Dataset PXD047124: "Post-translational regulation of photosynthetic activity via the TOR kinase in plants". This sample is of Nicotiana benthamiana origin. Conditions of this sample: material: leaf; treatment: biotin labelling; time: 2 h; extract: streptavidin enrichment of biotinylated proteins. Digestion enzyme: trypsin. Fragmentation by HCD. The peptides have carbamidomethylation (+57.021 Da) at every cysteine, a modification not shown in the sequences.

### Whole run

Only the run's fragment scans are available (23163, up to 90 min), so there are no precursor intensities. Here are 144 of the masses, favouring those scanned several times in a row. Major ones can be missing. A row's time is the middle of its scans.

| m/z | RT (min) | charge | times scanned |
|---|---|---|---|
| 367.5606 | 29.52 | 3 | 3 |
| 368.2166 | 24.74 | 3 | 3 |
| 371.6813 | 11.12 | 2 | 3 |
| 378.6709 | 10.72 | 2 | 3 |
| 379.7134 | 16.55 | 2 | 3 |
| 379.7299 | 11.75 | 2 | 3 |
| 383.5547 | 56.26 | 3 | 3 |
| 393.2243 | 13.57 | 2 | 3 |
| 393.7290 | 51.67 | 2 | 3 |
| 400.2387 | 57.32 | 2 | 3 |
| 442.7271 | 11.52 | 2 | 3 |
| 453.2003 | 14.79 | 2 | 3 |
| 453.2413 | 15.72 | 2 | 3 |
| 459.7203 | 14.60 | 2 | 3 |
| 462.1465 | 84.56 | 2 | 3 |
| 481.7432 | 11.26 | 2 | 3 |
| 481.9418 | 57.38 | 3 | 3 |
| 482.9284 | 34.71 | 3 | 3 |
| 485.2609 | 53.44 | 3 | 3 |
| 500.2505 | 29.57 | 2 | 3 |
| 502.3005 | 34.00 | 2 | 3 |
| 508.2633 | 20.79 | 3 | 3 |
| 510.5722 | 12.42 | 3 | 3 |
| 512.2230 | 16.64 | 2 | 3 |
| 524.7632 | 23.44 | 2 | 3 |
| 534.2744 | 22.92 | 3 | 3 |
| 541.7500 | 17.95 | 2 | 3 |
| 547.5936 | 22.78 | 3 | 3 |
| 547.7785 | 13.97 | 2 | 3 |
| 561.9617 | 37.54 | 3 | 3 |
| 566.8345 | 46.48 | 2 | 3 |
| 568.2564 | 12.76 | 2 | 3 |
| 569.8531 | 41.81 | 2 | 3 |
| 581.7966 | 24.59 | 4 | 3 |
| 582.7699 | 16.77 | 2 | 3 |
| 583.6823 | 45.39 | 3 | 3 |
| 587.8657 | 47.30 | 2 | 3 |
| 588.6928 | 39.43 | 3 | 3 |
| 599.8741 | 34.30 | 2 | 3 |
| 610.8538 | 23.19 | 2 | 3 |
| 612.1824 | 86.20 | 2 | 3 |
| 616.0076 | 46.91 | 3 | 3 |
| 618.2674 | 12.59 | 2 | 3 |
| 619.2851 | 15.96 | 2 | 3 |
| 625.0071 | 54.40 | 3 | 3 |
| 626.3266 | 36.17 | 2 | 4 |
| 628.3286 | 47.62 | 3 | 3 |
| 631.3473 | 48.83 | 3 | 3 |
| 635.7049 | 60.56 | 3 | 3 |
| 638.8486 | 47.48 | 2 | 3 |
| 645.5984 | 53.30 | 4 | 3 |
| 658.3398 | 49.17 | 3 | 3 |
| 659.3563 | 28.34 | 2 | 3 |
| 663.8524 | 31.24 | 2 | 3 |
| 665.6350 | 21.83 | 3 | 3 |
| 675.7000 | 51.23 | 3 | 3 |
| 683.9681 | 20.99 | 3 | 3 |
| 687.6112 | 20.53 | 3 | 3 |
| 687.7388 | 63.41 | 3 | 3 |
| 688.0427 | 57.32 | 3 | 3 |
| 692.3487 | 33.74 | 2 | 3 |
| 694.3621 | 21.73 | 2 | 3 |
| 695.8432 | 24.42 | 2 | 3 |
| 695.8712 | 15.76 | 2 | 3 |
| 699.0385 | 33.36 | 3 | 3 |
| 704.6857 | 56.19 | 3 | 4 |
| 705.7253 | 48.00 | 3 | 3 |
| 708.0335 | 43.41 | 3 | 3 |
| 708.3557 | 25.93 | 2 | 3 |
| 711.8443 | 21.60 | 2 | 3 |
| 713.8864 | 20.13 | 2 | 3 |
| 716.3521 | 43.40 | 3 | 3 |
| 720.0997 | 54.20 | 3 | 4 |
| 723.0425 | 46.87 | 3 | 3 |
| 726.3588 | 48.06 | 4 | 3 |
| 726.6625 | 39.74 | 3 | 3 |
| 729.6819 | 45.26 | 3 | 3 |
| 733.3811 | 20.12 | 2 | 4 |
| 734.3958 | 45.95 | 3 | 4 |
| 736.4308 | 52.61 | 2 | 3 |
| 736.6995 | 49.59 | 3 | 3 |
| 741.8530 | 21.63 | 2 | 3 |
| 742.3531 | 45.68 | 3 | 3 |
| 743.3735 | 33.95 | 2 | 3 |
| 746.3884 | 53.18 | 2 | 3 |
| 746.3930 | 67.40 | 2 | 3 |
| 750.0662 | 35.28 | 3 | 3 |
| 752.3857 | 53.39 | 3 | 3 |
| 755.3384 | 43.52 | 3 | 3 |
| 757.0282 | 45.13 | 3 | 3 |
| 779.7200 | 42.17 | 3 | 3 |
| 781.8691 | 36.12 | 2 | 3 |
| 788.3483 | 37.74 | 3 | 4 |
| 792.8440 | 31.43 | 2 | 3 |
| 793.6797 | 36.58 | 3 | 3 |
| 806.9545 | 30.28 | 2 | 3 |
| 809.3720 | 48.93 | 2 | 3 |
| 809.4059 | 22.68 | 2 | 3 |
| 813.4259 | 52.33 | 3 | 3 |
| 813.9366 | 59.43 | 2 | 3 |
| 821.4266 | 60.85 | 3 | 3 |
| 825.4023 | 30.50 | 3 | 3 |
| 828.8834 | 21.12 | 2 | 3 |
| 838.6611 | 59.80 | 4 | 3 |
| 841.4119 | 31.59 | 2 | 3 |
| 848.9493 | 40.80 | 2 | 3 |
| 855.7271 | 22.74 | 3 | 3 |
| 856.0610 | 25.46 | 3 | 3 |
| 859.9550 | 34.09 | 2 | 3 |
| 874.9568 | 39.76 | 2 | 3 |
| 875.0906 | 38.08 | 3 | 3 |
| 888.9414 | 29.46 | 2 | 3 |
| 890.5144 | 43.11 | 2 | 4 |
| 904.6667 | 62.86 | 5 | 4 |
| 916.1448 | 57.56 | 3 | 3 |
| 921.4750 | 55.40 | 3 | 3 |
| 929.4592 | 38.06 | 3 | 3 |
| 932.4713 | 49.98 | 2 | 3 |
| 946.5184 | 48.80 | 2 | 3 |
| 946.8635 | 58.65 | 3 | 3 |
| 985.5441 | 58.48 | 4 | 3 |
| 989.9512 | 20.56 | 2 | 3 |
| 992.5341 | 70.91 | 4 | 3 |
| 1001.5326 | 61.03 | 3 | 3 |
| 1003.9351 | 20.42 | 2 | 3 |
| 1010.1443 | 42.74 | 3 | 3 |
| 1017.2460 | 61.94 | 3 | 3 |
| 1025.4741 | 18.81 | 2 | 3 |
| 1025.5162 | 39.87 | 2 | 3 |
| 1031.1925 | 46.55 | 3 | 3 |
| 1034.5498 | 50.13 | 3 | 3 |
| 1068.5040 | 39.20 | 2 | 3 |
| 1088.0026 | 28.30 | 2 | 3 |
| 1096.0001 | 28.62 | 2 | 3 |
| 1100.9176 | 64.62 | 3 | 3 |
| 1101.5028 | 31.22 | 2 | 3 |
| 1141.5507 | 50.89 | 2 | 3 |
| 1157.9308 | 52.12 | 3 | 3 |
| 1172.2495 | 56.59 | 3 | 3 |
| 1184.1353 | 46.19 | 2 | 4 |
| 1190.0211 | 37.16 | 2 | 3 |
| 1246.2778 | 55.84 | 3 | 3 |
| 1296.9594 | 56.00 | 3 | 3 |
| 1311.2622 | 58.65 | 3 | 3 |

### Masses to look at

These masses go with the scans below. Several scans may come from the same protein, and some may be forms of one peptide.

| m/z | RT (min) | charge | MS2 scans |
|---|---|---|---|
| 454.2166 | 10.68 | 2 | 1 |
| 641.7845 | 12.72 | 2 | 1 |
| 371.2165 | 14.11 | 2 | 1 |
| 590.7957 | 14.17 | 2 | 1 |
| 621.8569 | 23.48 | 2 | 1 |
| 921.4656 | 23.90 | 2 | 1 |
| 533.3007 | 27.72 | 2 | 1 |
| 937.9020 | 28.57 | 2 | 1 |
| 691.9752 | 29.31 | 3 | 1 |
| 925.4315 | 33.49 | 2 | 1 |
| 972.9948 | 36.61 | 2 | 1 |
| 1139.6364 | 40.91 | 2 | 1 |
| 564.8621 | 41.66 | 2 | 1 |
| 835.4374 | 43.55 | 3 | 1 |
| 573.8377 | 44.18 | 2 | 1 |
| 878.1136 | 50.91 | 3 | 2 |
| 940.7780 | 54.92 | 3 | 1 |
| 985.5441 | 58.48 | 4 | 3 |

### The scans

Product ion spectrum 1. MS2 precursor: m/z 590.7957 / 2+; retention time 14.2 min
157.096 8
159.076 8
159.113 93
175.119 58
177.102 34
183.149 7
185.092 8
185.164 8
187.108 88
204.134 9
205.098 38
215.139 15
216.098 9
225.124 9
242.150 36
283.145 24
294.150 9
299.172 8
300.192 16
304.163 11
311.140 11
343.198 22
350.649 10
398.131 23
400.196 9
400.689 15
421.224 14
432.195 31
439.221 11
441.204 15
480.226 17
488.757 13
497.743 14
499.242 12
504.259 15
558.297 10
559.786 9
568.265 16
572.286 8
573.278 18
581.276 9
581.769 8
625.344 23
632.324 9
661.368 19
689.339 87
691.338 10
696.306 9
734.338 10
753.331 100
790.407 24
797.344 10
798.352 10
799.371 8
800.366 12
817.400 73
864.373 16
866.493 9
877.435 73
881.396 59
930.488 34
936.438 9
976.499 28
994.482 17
Possible identities:
- SVIQGQM[+15.9949]M[+15.9949]VR | 0.99
Source protein: ER lumen protein-retaining receptor C28H8.4 (LOC104218085, A0A1U7VPA0, Nicotiana sylvestris)
Annotated peaks:
m/z 159.113: a2
m/z 175.119: y1
m/z 187.108: b2
m/z 299.172: internal IQG
m/z 300.192: b3
m/z 421.224: y3
m/z 441.204: y7^2+
m/z 497.743: y8^2+
m/z 504.259: y4-64
m/z 568.265: y4
m/z 689.339: y6-64
m/z 753.331: y6
m/z 817.400: y7-64
m/z 864.373: y7-17
m/z 881.396: y7
m/z 930.488: y8-64
m/z 994.482: y8

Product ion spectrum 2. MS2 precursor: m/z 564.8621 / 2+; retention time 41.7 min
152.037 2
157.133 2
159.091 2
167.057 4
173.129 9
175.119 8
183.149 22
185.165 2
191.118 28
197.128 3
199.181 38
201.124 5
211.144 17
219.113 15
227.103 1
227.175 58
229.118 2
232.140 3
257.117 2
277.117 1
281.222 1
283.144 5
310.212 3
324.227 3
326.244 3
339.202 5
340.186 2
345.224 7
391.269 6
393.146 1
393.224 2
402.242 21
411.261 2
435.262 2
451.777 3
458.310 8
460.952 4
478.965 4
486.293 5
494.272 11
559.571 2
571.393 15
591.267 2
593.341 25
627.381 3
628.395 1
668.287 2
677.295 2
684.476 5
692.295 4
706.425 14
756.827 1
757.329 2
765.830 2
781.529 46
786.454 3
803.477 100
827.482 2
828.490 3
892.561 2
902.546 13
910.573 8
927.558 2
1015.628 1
Possible identities:
- LLVPLVTAFR | 0.99
Source protein: Annexin (LOC107763461, A0A1S3XC82, Nicotiana tabacum)
Annotated peaks:
m/z 173.129: internal VT-28
m/z 175.119: y1
m/z 183.149: internal PL-28
m/z 197.128: internal VP
m/z 199.181: a2
m/z 201.124: internal VT
m/z 211.144: internal PL
m/z 227.175: b2
m/z 310.212: internal LVP
m/z 326.244: b3
m/z 393.224: y3
m/z 402.242: y7^2+
m/z 411.261: internal PLVT
m/z 451.777: y8^2+
m/z 494.272: y4
m/z 593.341: y5
m/z 706.425: y6
m/z 786.454: y7-17
m/z 803.477: y7
m/z 902.546: y8
m/z 1015.628: y9
Likely also present: AFEPILLLGR (2+, m/z 564.84): b2 219.113, y2 232.140, y3 345.224, y4 458.310, y5 571.393, y6 684.476, y7 781.529, y8 910.573

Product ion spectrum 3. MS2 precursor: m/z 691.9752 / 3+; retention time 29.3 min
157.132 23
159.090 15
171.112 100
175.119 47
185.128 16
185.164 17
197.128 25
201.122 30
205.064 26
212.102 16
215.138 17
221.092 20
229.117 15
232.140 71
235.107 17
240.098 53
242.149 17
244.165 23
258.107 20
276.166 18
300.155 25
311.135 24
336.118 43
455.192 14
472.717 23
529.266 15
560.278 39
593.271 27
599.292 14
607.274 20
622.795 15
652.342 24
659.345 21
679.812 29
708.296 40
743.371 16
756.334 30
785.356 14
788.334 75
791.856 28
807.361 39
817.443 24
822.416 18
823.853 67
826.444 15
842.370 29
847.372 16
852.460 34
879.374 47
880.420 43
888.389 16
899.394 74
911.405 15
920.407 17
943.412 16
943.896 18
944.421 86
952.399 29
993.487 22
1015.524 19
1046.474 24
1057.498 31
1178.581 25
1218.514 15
Possible identities:
- AVEQAGCDWIHVDVM[+15.9949]DGR | 0.99
Source protein: ribulose-phosphate 3-epimerase (LOC104244652, A0A1U7Y5L6, Nicotiana sylvestris)
Annotated peaks:
m/z 159.090: imm. W
m/z 171.112: b2
m/z 175.119: y1
m/z 201.122: internal VE-28
m/z 229.117: internal VE
m/z 232.140: y2
m/z 240.098: internal EQ-18
m/z 258.107: internal EQ
m/z 300.155: b3
m/z 472.717: y8^2+
m/z 593.271: y5
m/z 679.812: y11^2+
m/z 708.296: y6
m/z 743.371: y7-64
m/z 756.334: y13-64^2+
m/z 788.334: y13^2+
m/z 791.856: y14-64^2+
m/z 807.361: y7
m/z 823.853: y14^2+
m/z 879.374: y15-17^2+
m/z 880.420: y8-64
m/z 920.407: y16-64^2+
m/z 943.412: y16-18^2+
m/z 943.896: y16-17^2+
m/z 944.421: y8
m/z 952.399: y16^2+
m/z 1057.498: y9

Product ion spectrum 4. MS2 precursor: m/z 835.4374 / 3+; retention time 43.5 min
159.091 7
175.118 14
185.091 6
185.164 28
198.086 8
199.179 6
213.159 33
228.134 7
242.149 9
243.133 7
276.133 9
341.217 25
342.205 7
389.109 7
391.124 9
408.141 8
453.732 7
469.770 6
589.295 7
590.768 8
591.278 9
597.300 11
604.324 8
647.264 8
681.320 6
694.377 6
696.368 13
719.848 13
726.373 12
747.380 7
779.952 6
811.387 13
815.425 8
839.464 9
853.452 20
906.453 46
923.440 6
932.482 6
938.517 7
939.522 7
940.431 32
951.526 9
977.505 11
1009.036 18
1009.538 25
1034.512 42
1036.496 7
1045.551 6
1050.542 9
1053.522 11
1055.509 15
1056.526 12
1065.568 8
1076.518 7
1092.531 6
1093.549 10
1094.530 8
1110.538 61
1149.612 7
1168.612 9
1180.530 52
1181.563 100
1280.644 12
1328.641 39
Possible identities:
- VIEAGANALVAGSAVFGAPDYAEAIK | 0.90
Source protein: ribulose-phosphate 3-epimerase (LOC104244652, A0A1U7Y5L6, Nicotiana sylvestris)
Annotated peaks:
m/z 185.164: a2
m/z 213.159: b2
m/z 228.134: internal VAG
m/z 276.133: internal FGA
m/z 342.205: b3
m/z 453.732: y8^2+
m/z 647.264: internal PDYAEA
m/z 694.377: y6
m/z 726.373: b8
m/z 839.464: b9
m/z 906.453: y8
m/z 938.517: b10
m/z 939.522: b10 13C
m/z 977.505: y9
m/z 1009.036: y21-18^2+
m/z 1009.538: y21-18^2+ 13C
m/z 1034.512: y10
m/z 1181.563: y11
m/z 1280.644: y12
Likely also present: VLQFAGIEDVFTSSR (2+, m/z 834.93): y1 175.118, b3 341.217, y5 597.300, y6 696.368, y7 811.387, y8 940.431, y9 1053.522, y10 1110.538, y12 1328.641

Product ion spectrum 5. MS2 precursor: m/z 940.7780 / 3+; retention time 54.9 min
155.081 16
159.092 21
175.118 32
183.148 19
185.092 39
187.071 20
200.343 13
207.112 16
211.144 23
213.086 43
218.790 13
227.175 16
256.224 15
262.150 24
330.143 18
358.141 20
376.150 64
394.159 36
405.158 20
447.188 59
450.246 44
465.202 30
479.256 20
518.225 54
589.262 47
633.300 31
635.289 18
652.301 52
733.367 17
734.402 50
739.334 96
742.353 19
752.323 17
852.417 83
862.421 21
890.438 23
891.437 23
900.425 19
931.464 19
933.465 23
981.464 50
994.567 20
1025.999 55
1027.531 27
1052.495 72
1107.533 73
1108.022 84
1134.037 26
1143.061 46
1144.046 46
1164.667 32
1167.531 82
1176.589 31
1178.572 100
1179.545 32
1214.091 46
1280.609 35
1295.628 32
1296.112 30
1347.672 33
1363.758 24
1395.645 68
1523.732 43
Possible identities:
- ETYAAAYGEDLLKDLDAELSSN[+0.9840]FQR | 0.90
- ETYAAAYGEDLLKDLDAELSSNFQ[+0.9840]R | 0.05
Source protein: Annexin (LOC107763461, A0A1S3XC82, Nicotiana tabacum)
Annotated peaks, taking the likeliest candidate:
m/z 175.118: y1
m/z 187.071: internal GE
m/z 213.086: b2-18
m/z 227.175: internal LL
m/z 376.150: b3-18
m/z 394.159: b3
m/z 447.188: b4-18
m/z 450.246: y3
m/z 465.202: b4
m/z 518.225: b5-18
m/z 589.262: b6-18
m/z 635.289: y5-17
m/z 652.301: y5
m/z 739.334: y6
m/z 752.323: b7-18
m/z 852.417: y7
m/z 981.464: y8
m/z 1025.999: y18^2+
m/z 1052.495: y9
m/z 1107.533: y19^2+
m/z 1134.037: y20-18^2+
m/z 1143.061: y20^2+
m/z 1167.531: y10
m/z 1178.572: y21^2+
m/z 1214.091: y22^2+
m/z 1280.609: y11
m/z 1295.628: y23^2+
m/z 1395.645: y12
m/z 1523.732: y13

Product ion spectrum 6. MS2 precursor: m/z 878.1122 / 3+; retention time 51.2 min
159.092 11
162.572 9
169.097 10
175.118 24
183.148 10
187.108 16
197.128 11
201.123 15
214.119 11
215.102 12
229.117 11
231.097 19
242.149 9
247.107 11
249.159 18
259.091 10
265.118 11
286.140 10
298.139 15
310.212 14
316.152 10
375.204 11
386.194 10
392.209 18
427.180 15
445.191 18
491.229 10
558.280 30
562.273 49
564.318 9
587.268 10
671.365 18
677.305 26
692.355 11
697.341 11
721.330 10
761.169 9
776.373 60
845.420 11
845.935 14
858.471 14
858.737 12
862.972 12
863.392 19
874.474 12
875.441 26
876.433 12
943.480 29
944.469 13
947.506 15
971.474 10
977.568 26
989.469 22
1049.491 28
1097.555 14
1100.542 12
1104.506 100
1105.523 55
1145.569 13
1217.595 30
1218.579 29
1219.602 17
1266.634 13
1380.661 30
Possible identities:
- DVTELIGNTPLVYLN[+0.9840]NVVDGCVAR | 0.95
Source protein: Cysteine synthase (LOC104232801, A0A1U7X0M4, Nicotiana sylvestris)
Annotated peaks:
m/z 175.118: y1
m/z 187.108: a2
m/z 201.123: internal VT
m/z 214.119: internal NV
m/z 215.102: b2
m/z 229.117: internal LN[+0.9840]
m/z 231.097: internal TE
m/z 298.139: b3-18
m/z 310.212: internal PLV
m/z 316.152: b3
m/z 427.180: b4-18
m/z 445.191: b4
m/z 558.280: b5
m/z 562.273: y5
m/z 671.365: b6
m/z 677.305: y6
m/z 776.373: y7
m/z 845.420: y15^2+
m/z 875.441: y8
m/z 943.480: b9
m/z 944.469: y17-17^2+
m/z 971.474: y9-18
m/z 989.469: y9
m/z 1104.506: y10
m/z 1217.595: y11
m/z 1380.661: y12

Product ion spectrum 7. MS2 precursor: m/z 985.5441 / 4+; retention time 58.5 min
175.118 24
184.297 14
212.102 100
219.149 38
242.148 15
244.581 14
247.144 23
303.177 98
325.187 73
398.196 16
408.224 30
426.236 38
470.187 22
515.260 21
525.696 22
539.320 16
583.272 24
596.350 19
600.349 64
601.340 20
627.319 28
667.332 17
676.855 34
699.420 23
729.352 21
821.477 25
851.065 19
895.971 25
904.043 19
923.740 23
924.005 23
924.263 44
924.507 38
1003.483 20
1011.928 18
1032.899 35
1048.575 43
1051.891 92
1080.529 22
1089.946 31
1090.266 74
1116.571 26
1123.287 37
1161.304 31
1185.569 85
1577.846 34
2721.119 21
Possible identities:
- FVPNITIGPLVVDSLRPITDLPLDVHLM[+15.9949]IVEPDQR at M+1 | 0.85
- none of these | 0.15
Source protein: ribulose-phosphate 3-epimerase (LOC104244652, A0A1U7Y5L6, Nicotiana sylvestris)
Annotated peaks:
m/z 175.118: y1
m/z 219.149: a2
m/z 247.144: b2
m/z 303.177: y2
m/z 325.187: internal PNI
m/z 426.236: internal PNIT
m/z 470.187: internal EPDQ
m/z 515.260: y4
m/z 539.320: internal PNITI
m/z 627.319: y10^2+
m/z 676.855: y11^2+
m/z 895.971: y15^2+
m/z 1003.483: y8
m/z 1032.899: y27^3+
m/z 1051.891: y28^3+
m/z 1116.571: y9
m/z 1123.287: y30^3+

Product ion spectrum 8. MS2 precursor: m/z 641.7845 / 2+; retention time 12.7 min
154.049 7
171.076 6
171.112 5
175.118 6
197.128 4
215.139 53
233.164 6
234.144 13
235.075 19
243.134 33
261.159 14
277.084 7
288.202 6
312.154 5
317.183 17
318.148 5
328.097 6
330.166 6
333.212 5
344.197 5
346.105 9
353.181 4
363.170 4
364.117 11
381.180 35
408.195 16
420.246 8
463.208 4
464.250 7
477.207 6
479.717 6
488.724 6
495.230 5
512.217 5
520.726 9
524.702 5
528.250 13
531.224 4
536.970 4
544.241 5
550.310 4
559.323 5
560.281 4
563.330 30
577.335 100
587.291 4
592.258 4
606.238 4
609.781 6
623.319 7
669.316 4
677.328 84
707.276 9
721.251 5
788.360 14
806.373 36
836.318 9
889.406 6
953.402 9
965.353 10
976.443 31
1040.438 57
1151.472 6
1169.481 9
Possible identities:
- LESM[+15.9949]EPCSSVK | 0.98
Source protein: Cysteine synthase (LOC104232801, A0A1U7X0M4, Nicotiana sylvestris)
Annotated peaks:
m/z 215.139: a2
m/z 235.075: internal SM[+15.9949]
m/z 243.134: b2
m/z 277.084: internal M[+15.9949]E
m/z 312.154: b3-18
m/z 330.166: b3
m/z 333.212: y3
m/z 346.105: internal ESM[+15.9949]-18
m/z 364.117: internal ESM[+15.9949]
m/z 420.246: y4
m/z 477.207: b4
m/z 488.724: y9-64^2+
m/z 512.217: y9-17^2+
m/z 520.726: y9^2+
m/z 531.224: internal PCSSV
m/z 606.238: b5
m/z 677.328: y6
m/z 788.360: y7-18
m/z 806.373: y7
m/z 889.406: y8-64
m/z 953.402: y8
m/z 976.443: y9-64
m/z 1040.438: y9
m/z 1151.472: y10-18
m/z 1169.481: y10

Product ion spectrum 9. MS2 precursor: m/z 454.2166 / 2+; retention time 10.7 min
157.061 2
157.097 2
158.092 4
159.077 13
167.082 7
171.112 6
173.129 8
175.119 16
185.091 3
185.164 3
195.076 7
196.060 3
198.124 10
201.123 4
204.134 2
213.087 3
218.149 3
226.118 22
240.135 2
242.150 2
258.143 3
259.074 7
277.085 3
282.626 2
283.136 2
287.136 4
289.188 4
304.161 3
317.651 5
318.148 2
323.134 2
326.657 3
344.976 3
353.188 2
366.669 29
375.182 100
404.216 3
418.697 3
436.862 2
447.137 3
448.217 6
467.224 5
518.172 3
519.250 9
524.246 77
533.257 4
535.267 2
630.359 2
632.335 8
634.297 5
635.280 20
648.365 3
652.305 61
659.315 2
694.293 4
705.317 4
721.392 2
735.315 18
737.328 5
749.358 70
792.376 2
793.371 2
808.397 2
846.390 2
Possible identities:
- ASPQGYER | 0.99
Source protein: Poly(U)-specific endoribonuclease-B (LOC104225777, A0A1U7WBC2, Nicotiana sylvestris)
Annotated peaks:
m/z 157.097: internal SP-28
m/z 158.092: y1-17
m/z 159.077: b2
m/z 167.082: internal SP-18
m/z 175.119: y1
m/z 185.091: internal SP
m/z 198.124: internal PQ-28
m/z 226.118: internal PQ
m/z 287.136: y2-17
m/z 304.161: y2
m/z 317.651: y5-18^2+
m/z 326.657: y5^2+
m/z 366.669: y6-17^2+
m/z 375.182: y6^2+
m/z 418.697: y7^2+
m/z 467.224: y3
m/z 524.246: y4
m/z 634.297: y5-18
m/z 635.280: y5-17
m/z 652.305: y5
m/z 749.358: y6

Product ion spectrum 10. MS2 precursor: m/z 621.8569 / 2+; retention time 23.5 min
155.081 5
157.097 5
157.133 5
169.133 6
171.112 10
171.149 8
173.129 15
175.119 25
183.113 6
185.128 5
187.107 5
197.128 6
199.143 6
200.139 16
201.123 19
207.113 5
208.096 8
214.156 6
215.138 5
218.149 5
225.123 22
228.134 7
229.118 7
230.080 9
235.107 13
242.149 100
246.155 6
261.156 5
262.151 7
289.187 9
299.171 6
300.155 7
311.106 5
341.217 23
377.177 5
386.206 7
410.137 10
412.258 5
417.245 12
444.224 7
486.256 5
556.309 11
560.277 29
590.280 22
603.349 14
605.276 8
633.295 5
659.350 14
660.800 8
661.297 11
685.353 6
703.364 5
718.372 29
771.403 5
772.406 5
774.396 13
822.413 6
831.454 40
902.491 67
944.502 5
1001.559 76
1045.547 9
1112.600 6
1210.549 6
Possible identities:
- LQVALDSVQAAK | 0.99
Source protein: K(+) efflux antiporter 2, chloroplastic-like (LOC104219237, A0A1U7VP63, Nicotiana sylvestris)
Annotated peaks:
m/z 157.133: internal AL-28
m/z 171.112: internal VA
m/z 185.128: internal AL
m/z 187.107: internal SV
m/z 200.139: y2-18
m/z 201.123: y2-17
m/z 214.156: a2
m/z 218.149: y2
m/z 225.123: b2-17
m/z 228.134: internal QV
m/z 229.118: internal LD
m/z 242.149: b2
m/z 289.187: y3
m/z 299.171: internal QVA
m/z 300.155: internal ALD
m/z 341.217: b3
m/z 412.258: b4
m/z 417.245: y4
m/z 556.309: y11-18^2+
m/z 603.349: y6
m/z 718.372: y7
m/z 831.454: y8
m/z 902.491: y9
m/z 1001.559: y10
m/z 1112.600: y11-17

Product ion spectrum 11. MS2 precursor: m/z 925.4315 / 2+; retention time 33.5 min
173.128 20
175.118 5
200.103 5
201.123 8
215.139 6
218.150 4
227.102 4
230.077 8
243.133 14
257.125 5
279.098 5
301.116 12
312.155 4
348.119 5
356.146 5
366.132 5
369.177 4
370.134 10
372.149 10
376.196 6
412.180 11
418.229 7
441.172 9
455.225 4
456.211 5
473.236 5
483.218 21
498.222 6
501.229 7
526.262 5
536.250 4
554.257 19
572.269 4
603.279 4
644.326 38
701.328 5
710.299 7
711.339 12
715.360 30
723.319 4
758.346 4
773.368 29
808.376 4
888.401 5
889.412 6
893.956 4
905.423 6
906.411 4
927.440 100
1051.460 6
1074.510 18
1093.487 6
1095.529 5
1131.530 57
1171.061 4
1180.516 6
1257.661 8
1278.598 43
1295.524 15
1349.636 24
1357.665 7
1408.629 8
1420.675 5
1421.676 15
Possible identities:
- SIDGGAAFGFPN[+0.9840]APEEAAK | 0.98
Source protein: Phospholipase D (LOC107779964, A0A1S3YUZ2, Nicotiana tabacum)
Annotated peaks:
m/z 173.128: a2
m/z 200.103: internal GAA
m/z 201.123: b2
m/z 218.150: y2
m/z 227.102: internal PE
m/z 230.077: internal DGG
m/z 257.125: internal GGAA
m/z 301.116: internal DGGA
m/z 356.146: internal PEE
m/z 412.180: b5-18
m/z 418.229: y4
m/z 473.236: a6
m/z 483.218: b6-18
m/z 498.222: internal PEEAA
m/z 501.229: b6
m/z 554.257: b7-18
m/z 572.269: b7
m/z 644.326: y6
m/z 701.328: b8-18
m/z 715.360: y7
m/z 758.346: b9-18
m/z 905.423: b10-18
m/z 927.440: y9
m/z 1074.510: y10
m/z 1131.530: y11
m/z 1278.598: y12
m/z 1349.636: y13
m/z 1420.675: y14

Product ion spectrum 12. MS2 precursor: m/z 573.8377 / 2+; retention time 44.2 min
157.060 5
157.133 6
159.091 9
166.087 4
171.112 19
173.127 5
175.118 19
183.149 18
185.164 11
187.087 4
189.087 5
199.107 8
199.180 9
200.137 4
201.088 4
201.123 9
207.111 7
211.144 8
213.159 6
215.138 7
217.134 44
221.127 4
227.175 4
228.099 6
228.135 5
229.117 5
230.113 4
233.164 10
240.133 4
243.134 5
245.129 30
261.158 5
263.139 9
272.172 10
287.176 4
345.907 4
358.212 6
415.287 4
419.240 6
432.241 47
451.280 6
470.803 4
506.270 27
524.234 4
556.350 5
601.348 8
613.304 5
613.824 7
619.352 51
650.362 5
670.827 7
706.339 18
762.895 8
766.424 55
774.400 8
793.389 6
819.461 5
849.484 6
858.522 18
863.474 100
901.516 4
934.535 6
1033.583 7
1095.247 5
Possible identities:
- IGIPFISRPF | 0.99
Source protein: PI-PLC X-box domain-containing protein DDB_G0293730-like (LOC104245107, A0A1U7Y790, Nicotiana sylvestris)
Annotated peaks:
m/z 166.087: y1
m/z 171.112: b2
m/z 173.127: internal IS-28
m/z 183.149: internal IP-28
m/z 201.123: internal IS
m/z 211.144: internal IP
m/z 233.164: internal FI-28
m/z 245.129: y2-18
m/z 261.158: internal FI
m/z 263.139: y2
m/z 358.212: internal IPF
m/z 419.240: y3
m/z 432.241: y7^2+
m/z 506.270: y4
m/z 601.348: y5-18
m/z 619.352: y5
m/z 766.424: y6
m/z 863.474: y7
m/z 1033.583: y9

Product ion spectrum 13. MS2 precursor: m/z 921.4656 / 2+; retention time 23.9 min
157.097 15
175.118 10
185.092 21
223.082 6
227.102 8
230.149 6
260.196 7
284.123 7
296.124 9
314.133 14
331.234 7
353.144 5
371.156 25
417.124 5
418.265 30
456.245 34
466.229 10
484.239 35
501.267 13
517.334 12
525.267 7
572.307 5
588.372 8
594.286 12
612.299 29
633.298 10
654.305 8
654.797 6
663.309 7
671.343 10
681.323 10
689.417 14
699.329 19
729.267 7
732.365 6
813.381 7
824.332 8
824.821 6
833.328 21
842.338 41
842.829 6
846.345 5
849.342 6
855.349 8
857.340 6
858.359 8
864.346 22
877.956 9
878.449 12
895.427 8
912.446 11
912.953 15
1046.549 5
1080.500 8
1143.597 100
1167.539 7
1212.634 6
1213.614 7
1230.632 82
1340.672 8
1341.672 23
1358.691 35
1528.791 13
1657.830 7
Possible identities:
- SPEGLQSPNNETAVSALK | 0.99
Source protein: Stem-specific protein TSJT1-like (LOC107810217, A0A1S4BNK5, Nicotiana tabacum)
Annotated peaks:
m/z 157.097: a2
m/z 185.092: b2
m/z 227.102: internal PE
m/z 260.196: y2
m/z 284.123: internal PEG
m/z 296.124: b3-18
m/z 314.133: b3
m/z 331.234: y3
m/z 353.144: b4-18
m/z 371.156: b4
m/z 418.265: y4
m/z 456.245: a5
m/z 466.229: b5-18
m/z 484.239: b5
m/z 517.334: y5
m/z 525.267: internal PEGLQ
m/z 572.307: y11^2+
m/z 588.372: y6
m/z 594.286: b6-18
m/z 612.299: b6
m/z 681.323: b7-18
m/z 689.417: y7
m/z 699.329: b7
m/z 877.956: y17^2+
m/z 912.953: p-17^2+
m/z 1046.549: y10
m/z 1143.597: y11
m/z 1213.614: y12-17
m/z 1230.632: y12
m/z 1340.672: y13-18
m/z 1341.672: y13-17
m/z 1358.691: y13
m/z 1528.791: y15
m/z 1657.830: y16

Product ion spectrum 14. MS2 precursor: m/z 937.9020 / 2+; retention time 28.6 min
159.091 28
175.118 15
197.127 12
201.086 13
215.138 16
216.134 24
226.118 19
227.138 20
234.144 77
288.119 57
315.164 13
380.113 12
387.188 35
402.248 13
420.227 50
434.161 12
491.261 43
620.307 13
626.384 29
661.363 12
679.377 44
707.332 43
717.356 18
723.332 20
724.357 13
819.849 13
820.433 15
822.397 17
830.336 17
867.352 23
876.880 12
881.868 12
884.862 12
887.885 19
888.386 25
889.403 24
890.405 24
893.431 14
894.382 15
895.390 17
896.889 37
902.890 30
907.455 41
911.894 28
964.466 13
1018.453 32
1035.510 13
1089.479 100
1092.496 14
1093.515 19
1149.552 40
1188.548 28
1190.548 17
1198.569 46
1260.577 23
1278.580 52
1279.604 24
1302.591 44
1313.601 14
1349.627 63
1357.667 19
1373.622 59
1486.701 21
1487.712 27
Possible identities: no confident match

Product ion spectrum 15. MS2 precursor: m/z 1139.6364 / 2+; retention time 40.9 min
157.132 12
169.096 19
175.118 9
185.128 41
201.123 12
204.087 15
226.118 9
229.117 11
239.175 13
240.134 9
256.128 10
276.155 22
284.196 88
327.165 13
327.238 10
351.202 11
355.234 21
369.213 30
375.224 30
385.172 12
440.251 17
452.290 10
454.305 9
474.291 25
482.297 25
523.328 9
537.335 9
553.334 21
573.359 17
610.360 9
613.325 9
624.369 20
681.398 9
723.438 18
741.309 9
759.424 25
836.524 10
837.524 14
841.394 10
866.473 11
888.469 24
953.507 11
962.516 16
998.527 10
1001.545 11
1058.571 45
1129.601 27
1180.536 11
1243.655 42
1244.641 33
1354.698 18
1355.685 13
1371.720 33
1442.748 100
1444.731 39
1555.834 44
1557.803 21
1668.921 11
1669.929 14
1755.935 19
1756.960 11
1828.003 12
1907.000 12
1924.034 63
Possible identities:
- ALVAPASLIAQNAGIEGEVVVEK | 0.99
Source protein: RuBisCO large subunit-binding protein subunit alpha (LOC107826800, A0A1S4D7A4, Nicotiana tabacum)
Annotated peaks:
m/z 157.132: a2
m/z 169.096: internal AP
m/z 185.128: b2
m/z 201.123: internal SL
m/z 229.117: internal EV
m/z 240.134: internal APA
m/z 256.128: internal PAS
m/z 276.155: y2
m/z 284.196: b3
m/z 327.165: internal APAS
m/z 327.238: a4
m/z 355.234: b4
m/z 369.213: internal PASL
m/z 375.224: y3
m/z 452.290: b5
m/z 474.291: y4
m/z 482.297: internal PASLI
m/z 523.328: b6
m/z 553.334: internal PASLIA
m/z 573.359: y5
m/z 610.360: b7
m/z 613.325: y12-18^2+
m/z 723.438: b8
m/z 759.424: y7
m/z 836.524: b9
m/z 888.469: y8
m/z 953.507: y19-18^2+
m/z 962.516: y19^2+
m/z 1001.545: y9
m/z 1058.571: y10
m/z 1129.601: y11
m/z 1243.655: y12
m/z 1354.698: y13-17
m/z 1371.720: y13
m/z 1442.748: y14
m/z 1555.834: y15
m/z 1668.921: y16
m/z 1669.929: y16 13C
m/z 1755.935: y17
m/z 1907.000: y19-17
m/z 1924.034: y19

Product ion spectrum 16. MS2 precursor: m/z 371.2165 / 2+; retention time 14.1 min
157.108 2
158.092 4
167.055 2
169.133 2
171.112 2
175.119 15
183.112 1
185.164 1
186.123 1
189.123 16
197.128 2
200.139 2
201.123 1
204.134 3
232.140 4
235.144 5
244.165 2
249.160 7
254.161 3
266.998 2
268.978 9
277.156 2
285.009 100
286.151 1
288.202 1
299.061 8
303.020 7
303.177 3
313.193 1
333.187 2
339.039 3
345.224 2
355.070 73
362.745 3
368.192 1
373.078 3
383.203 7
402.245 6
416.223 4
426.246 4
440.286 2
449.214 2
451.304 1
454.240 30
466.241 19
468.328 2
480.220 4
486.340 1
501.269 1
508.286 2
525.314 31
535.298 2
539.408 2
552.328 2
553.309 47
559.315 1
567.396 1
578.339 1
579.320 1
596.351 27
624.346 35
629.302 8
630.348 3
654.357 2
Possible identities:
- RPEAVAV | 0.98
Source protein: ribulose-phosphate 3-epimerase (LOC104244652, A0A1U7Y5L6, Nicotiana sylvestris)
Annotated peaks:
m/z 171.112: y2-18
m/z 189.123: y2
m/z 254.161: b2
m/z 277.156: b5^2+
m/z 383.203: b3
m/z 426.246: a4
m/z 454.240: b4
m/z 525.314: a5
m/z 535.298: b5-18
m/z 553.309: b5
m/z 596.351: a6
m/z 624.346: b6

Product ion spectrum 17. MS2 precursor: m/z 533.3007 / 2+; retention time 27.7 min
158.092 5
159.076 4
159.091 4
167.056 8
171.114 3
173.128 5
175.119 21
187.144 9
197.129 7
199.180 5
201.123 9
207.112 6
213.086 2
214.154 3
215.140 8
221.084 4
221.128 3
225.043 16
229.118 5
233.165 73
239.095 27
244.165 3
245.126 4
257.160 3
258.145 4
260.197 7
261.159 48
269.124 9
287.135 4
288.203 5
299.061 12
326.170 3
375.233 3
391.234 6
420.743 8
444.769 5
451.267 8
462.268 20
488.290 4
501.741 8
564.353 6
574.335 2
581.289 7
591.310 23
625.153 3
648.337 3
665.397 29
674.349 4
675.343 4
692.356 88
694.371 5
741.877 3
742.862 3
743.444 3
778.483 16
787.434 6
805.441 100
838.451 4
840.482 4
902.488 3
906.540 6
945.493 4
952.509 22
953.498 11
Possible identities:
- LFITESISR | 0.99
Source protein: PI-PLC X-box domain-containing protein DDB_G0293730-like (LOC104245107, A0A1U7Y790, Nicotiana sylvestris)
Annotated peaks:
m/z 158.092: y1-17
m/z 173.128: internal SI-28
m/z 175.119: y1
m/z 187.144: internal IT-28
m/z 197.129: internal IT-18
m/z 201.123: internal SI
m/z 215.140: internal IT
m/z 233.165: a2
m/z 245.126: y2-17
m/z 261.159: b2
m/z 375.233: y3
m/z 462.268: y4
m/z 591.310: y5
m/z 674.349: y6-18
m/z 692.356: y6
m/z 787.434: y7-18
m/z 805.441: y7
m/z 952.509: y8
Likely also present: GTQITLYLR (2+, m/z 532.81): b2 159.076, b3 287.135, y2 288.203, y3 451.267, y4 564.353, y5 665.397, y6 778.483, y7 906.540

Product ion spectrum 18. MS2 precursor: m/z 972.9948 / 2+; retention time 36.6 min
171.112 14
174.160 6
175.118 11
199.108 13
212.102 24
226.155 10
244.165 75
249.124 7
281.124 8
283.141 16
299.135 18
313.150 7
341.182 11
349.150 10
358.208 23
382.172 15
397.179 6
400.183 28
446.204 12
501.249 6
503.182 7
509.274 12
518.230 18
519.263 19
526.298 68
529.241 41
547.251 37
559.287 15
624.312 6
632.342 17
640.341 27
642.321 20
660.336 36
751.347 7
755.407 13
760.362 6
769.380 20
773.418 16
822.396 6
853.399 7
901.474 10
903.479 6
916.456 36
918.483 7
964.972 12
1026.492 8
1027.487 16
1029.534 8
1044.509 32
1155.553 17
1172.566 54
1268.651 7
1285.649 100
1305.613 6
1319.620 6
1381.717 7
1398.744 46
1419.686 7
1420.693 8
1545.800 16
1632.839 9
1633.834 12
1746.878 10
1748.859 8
Possible identities:
- TPNSFILQQFENPANPK | 0.99
Source protein: Cysteine synthase (LOC104232801, A0A1U7X0M4, Nicotiana sylvestris)
Annotated peaks:
m/z 171.112: a2
m/z 199.108: b2
m/z 212.102: internal PN
m/z 226.155: y2-18
m/z 244.165: y2
m/z 281.124: internal PNS-18
m/z 283.141: internal NPA
m/z 299.135: internal PNS
m/z 313.150: b3
m/z 341.182: y3-17
m/z 349.150: internal NSF
m/z 358.208: y3
m/z 382.172: b4-18
m/z 400.183: b4
m/z 446.204: internal PNSF
m/z 509.274: y5-17
m/z 526.298: y5
m/z 529.241: b5-18
m/z 547.251: b5
m/z 559.287: internal PNSFI
m/z 632.342: a6
m/z 640.341: y6
m/z 642.321: b6-18
m/z 660.336: b6
m/z 755.407: b7-18
m/z 769.380: y7
m/z 773.418: b7
m/z 901.474: b8
m/z 916.456: y8
m/z 1026.492: y9-18
m/z 1027.487: y9-17
m/z 1029.534: b9
m/z 1044.509: y9
m/z 1155.553: y10-17
m/z 1172.566: y10
m/z 1285.649: y11
m/z 1381.717: y12-17
m/z 1398.744: y12
m/z 1419.686: b12
m/z 1420.693: b12 13C
m/z 1545.800: y13
m/z 1632.839: y14
m/z 1633.834: y14 13C
m/z 1746.878: y15

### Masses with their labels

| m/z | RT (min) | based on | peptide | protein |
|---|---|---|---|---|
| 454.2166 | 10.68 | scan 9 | ASPQGYER | Poly(U)-specific endoribonuclease-B (A0A1U7WBC2) |
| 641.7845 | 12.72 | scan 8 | LESM[+15.9949]EPCSSVK | Cysteine synthase (A0A1U7X0M4) |
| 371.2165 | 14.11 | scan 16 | RPEAVAV | ribulose-phosphate 3-epimerase (A0A1U7Y5L6) |
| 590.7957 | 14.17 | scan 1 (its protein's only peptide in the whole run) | SVIQGQM[+15.9949]M[+15.9949]VR | ER lumen protein-retaining receptor C28H8.4 (A0A1U7VPA0) (rests on one peptide) |
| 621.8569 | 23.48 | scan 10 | LQVALDSVQAAK | K(+) efflux antiporter 2, chloroplastic-like (A0A1U7VP63) |
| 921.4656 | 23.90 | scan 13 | SPEGLQSPNNETAVSALK | Stem-specific protein TSJT1-like (A0A1S4BNK5) |
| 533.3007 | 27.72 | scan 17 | LFITESISR | PI-PLC X-box domain-containing protein DDB_G0293730-like (A0A1U7Y790) |
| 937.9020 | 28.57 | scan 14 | unlabelled | - |
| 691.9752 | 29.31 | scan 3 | AVEQAGCDWIHVDVM[+15.9949]DGR | ribulose-phosphate 3-epimerase (A0A1U7Y5L6) |
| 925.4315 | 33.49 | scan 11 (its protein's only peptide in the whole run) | SIDGGAAFGFPN[+0.9840]APEEAAK | Phospholipase D (A0A1S3YUZ2) (rests on one peptide) |
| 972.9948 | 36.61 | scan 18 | TPNSFILQQFENPANPK | Cysteine synthase (A0A1U7X0M4) |
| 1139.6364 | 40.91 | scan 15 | ALVAPASLIAQNAGIEGEVVVEK | RuBisCO large subunit-binding protein subunit alpha (A0A1S4D7A4) |
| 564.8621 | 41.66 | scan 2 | LLVPLVTAFR | Annexin (A0A1S3XC82) |
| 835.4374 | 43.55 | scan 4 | VIEAGANALVAGSAVFGAPDYAEAIK | ribulose-phosphate 3-epimerase (A0A1U7Y5L6) |
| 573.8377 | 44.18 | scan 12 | IGIPFISRPF | PI-PLC X-box domain-containing protein DDB_G0293730-like (A0A1U7Y790) |
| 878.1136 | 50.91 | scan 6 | DVTELIGNTPLVYLN[+0.9840]NVVDGCVAR | Cysteine synthase (A0A1U7X0M4) |
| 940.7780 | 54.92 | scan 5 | ETYAAAYGEDLLKDLDAELSSN[+0.9840]FQR (site uncertain) | Annexin (A0A1S3XC82) |
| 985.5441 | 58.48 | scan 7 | FVPNITIGPLVVDSLRPITDLPLDVHLM[+15.9949]IVEPDQR at M+1 | ribulose-phosphate 3-epimerase (A0A1U7Y5L6) |

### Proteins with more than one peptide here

- Scans 2 and 5: 2 peptides of Annexin (LOC107763461, A0A1S3XC82, Nicotiana tabacum). These scans cover residues 51-75 and 148-157 of its 316 residues.
- Scans 3, 4, 7 and 16: 4 peptides of ribulose-phosphate 3-epimerase (LOC104244652, A0A1U7Y5L6, Nicotiana sylvestris). These scans cover residues 78-130, 243-268 and 275-281 of its 281 residues.
- Scans 6, 8 and 18: 3 peptides of Cysteine synthase (LOC104232801, A0A1U7X0M4, Nicotiana sylvestris). These scans cover residues 110-133, 138-148 and 241-257 of its 424 residues.
- Scans 12 and 17: 2 peptides of PI-PLC X-box domain-containing protein DDB_G0293730-like (LOC104245107, A0A1U7Y790, Nicotiana sylvestris). These scans cover residues 73-82 and 276-284 of its 318 residues.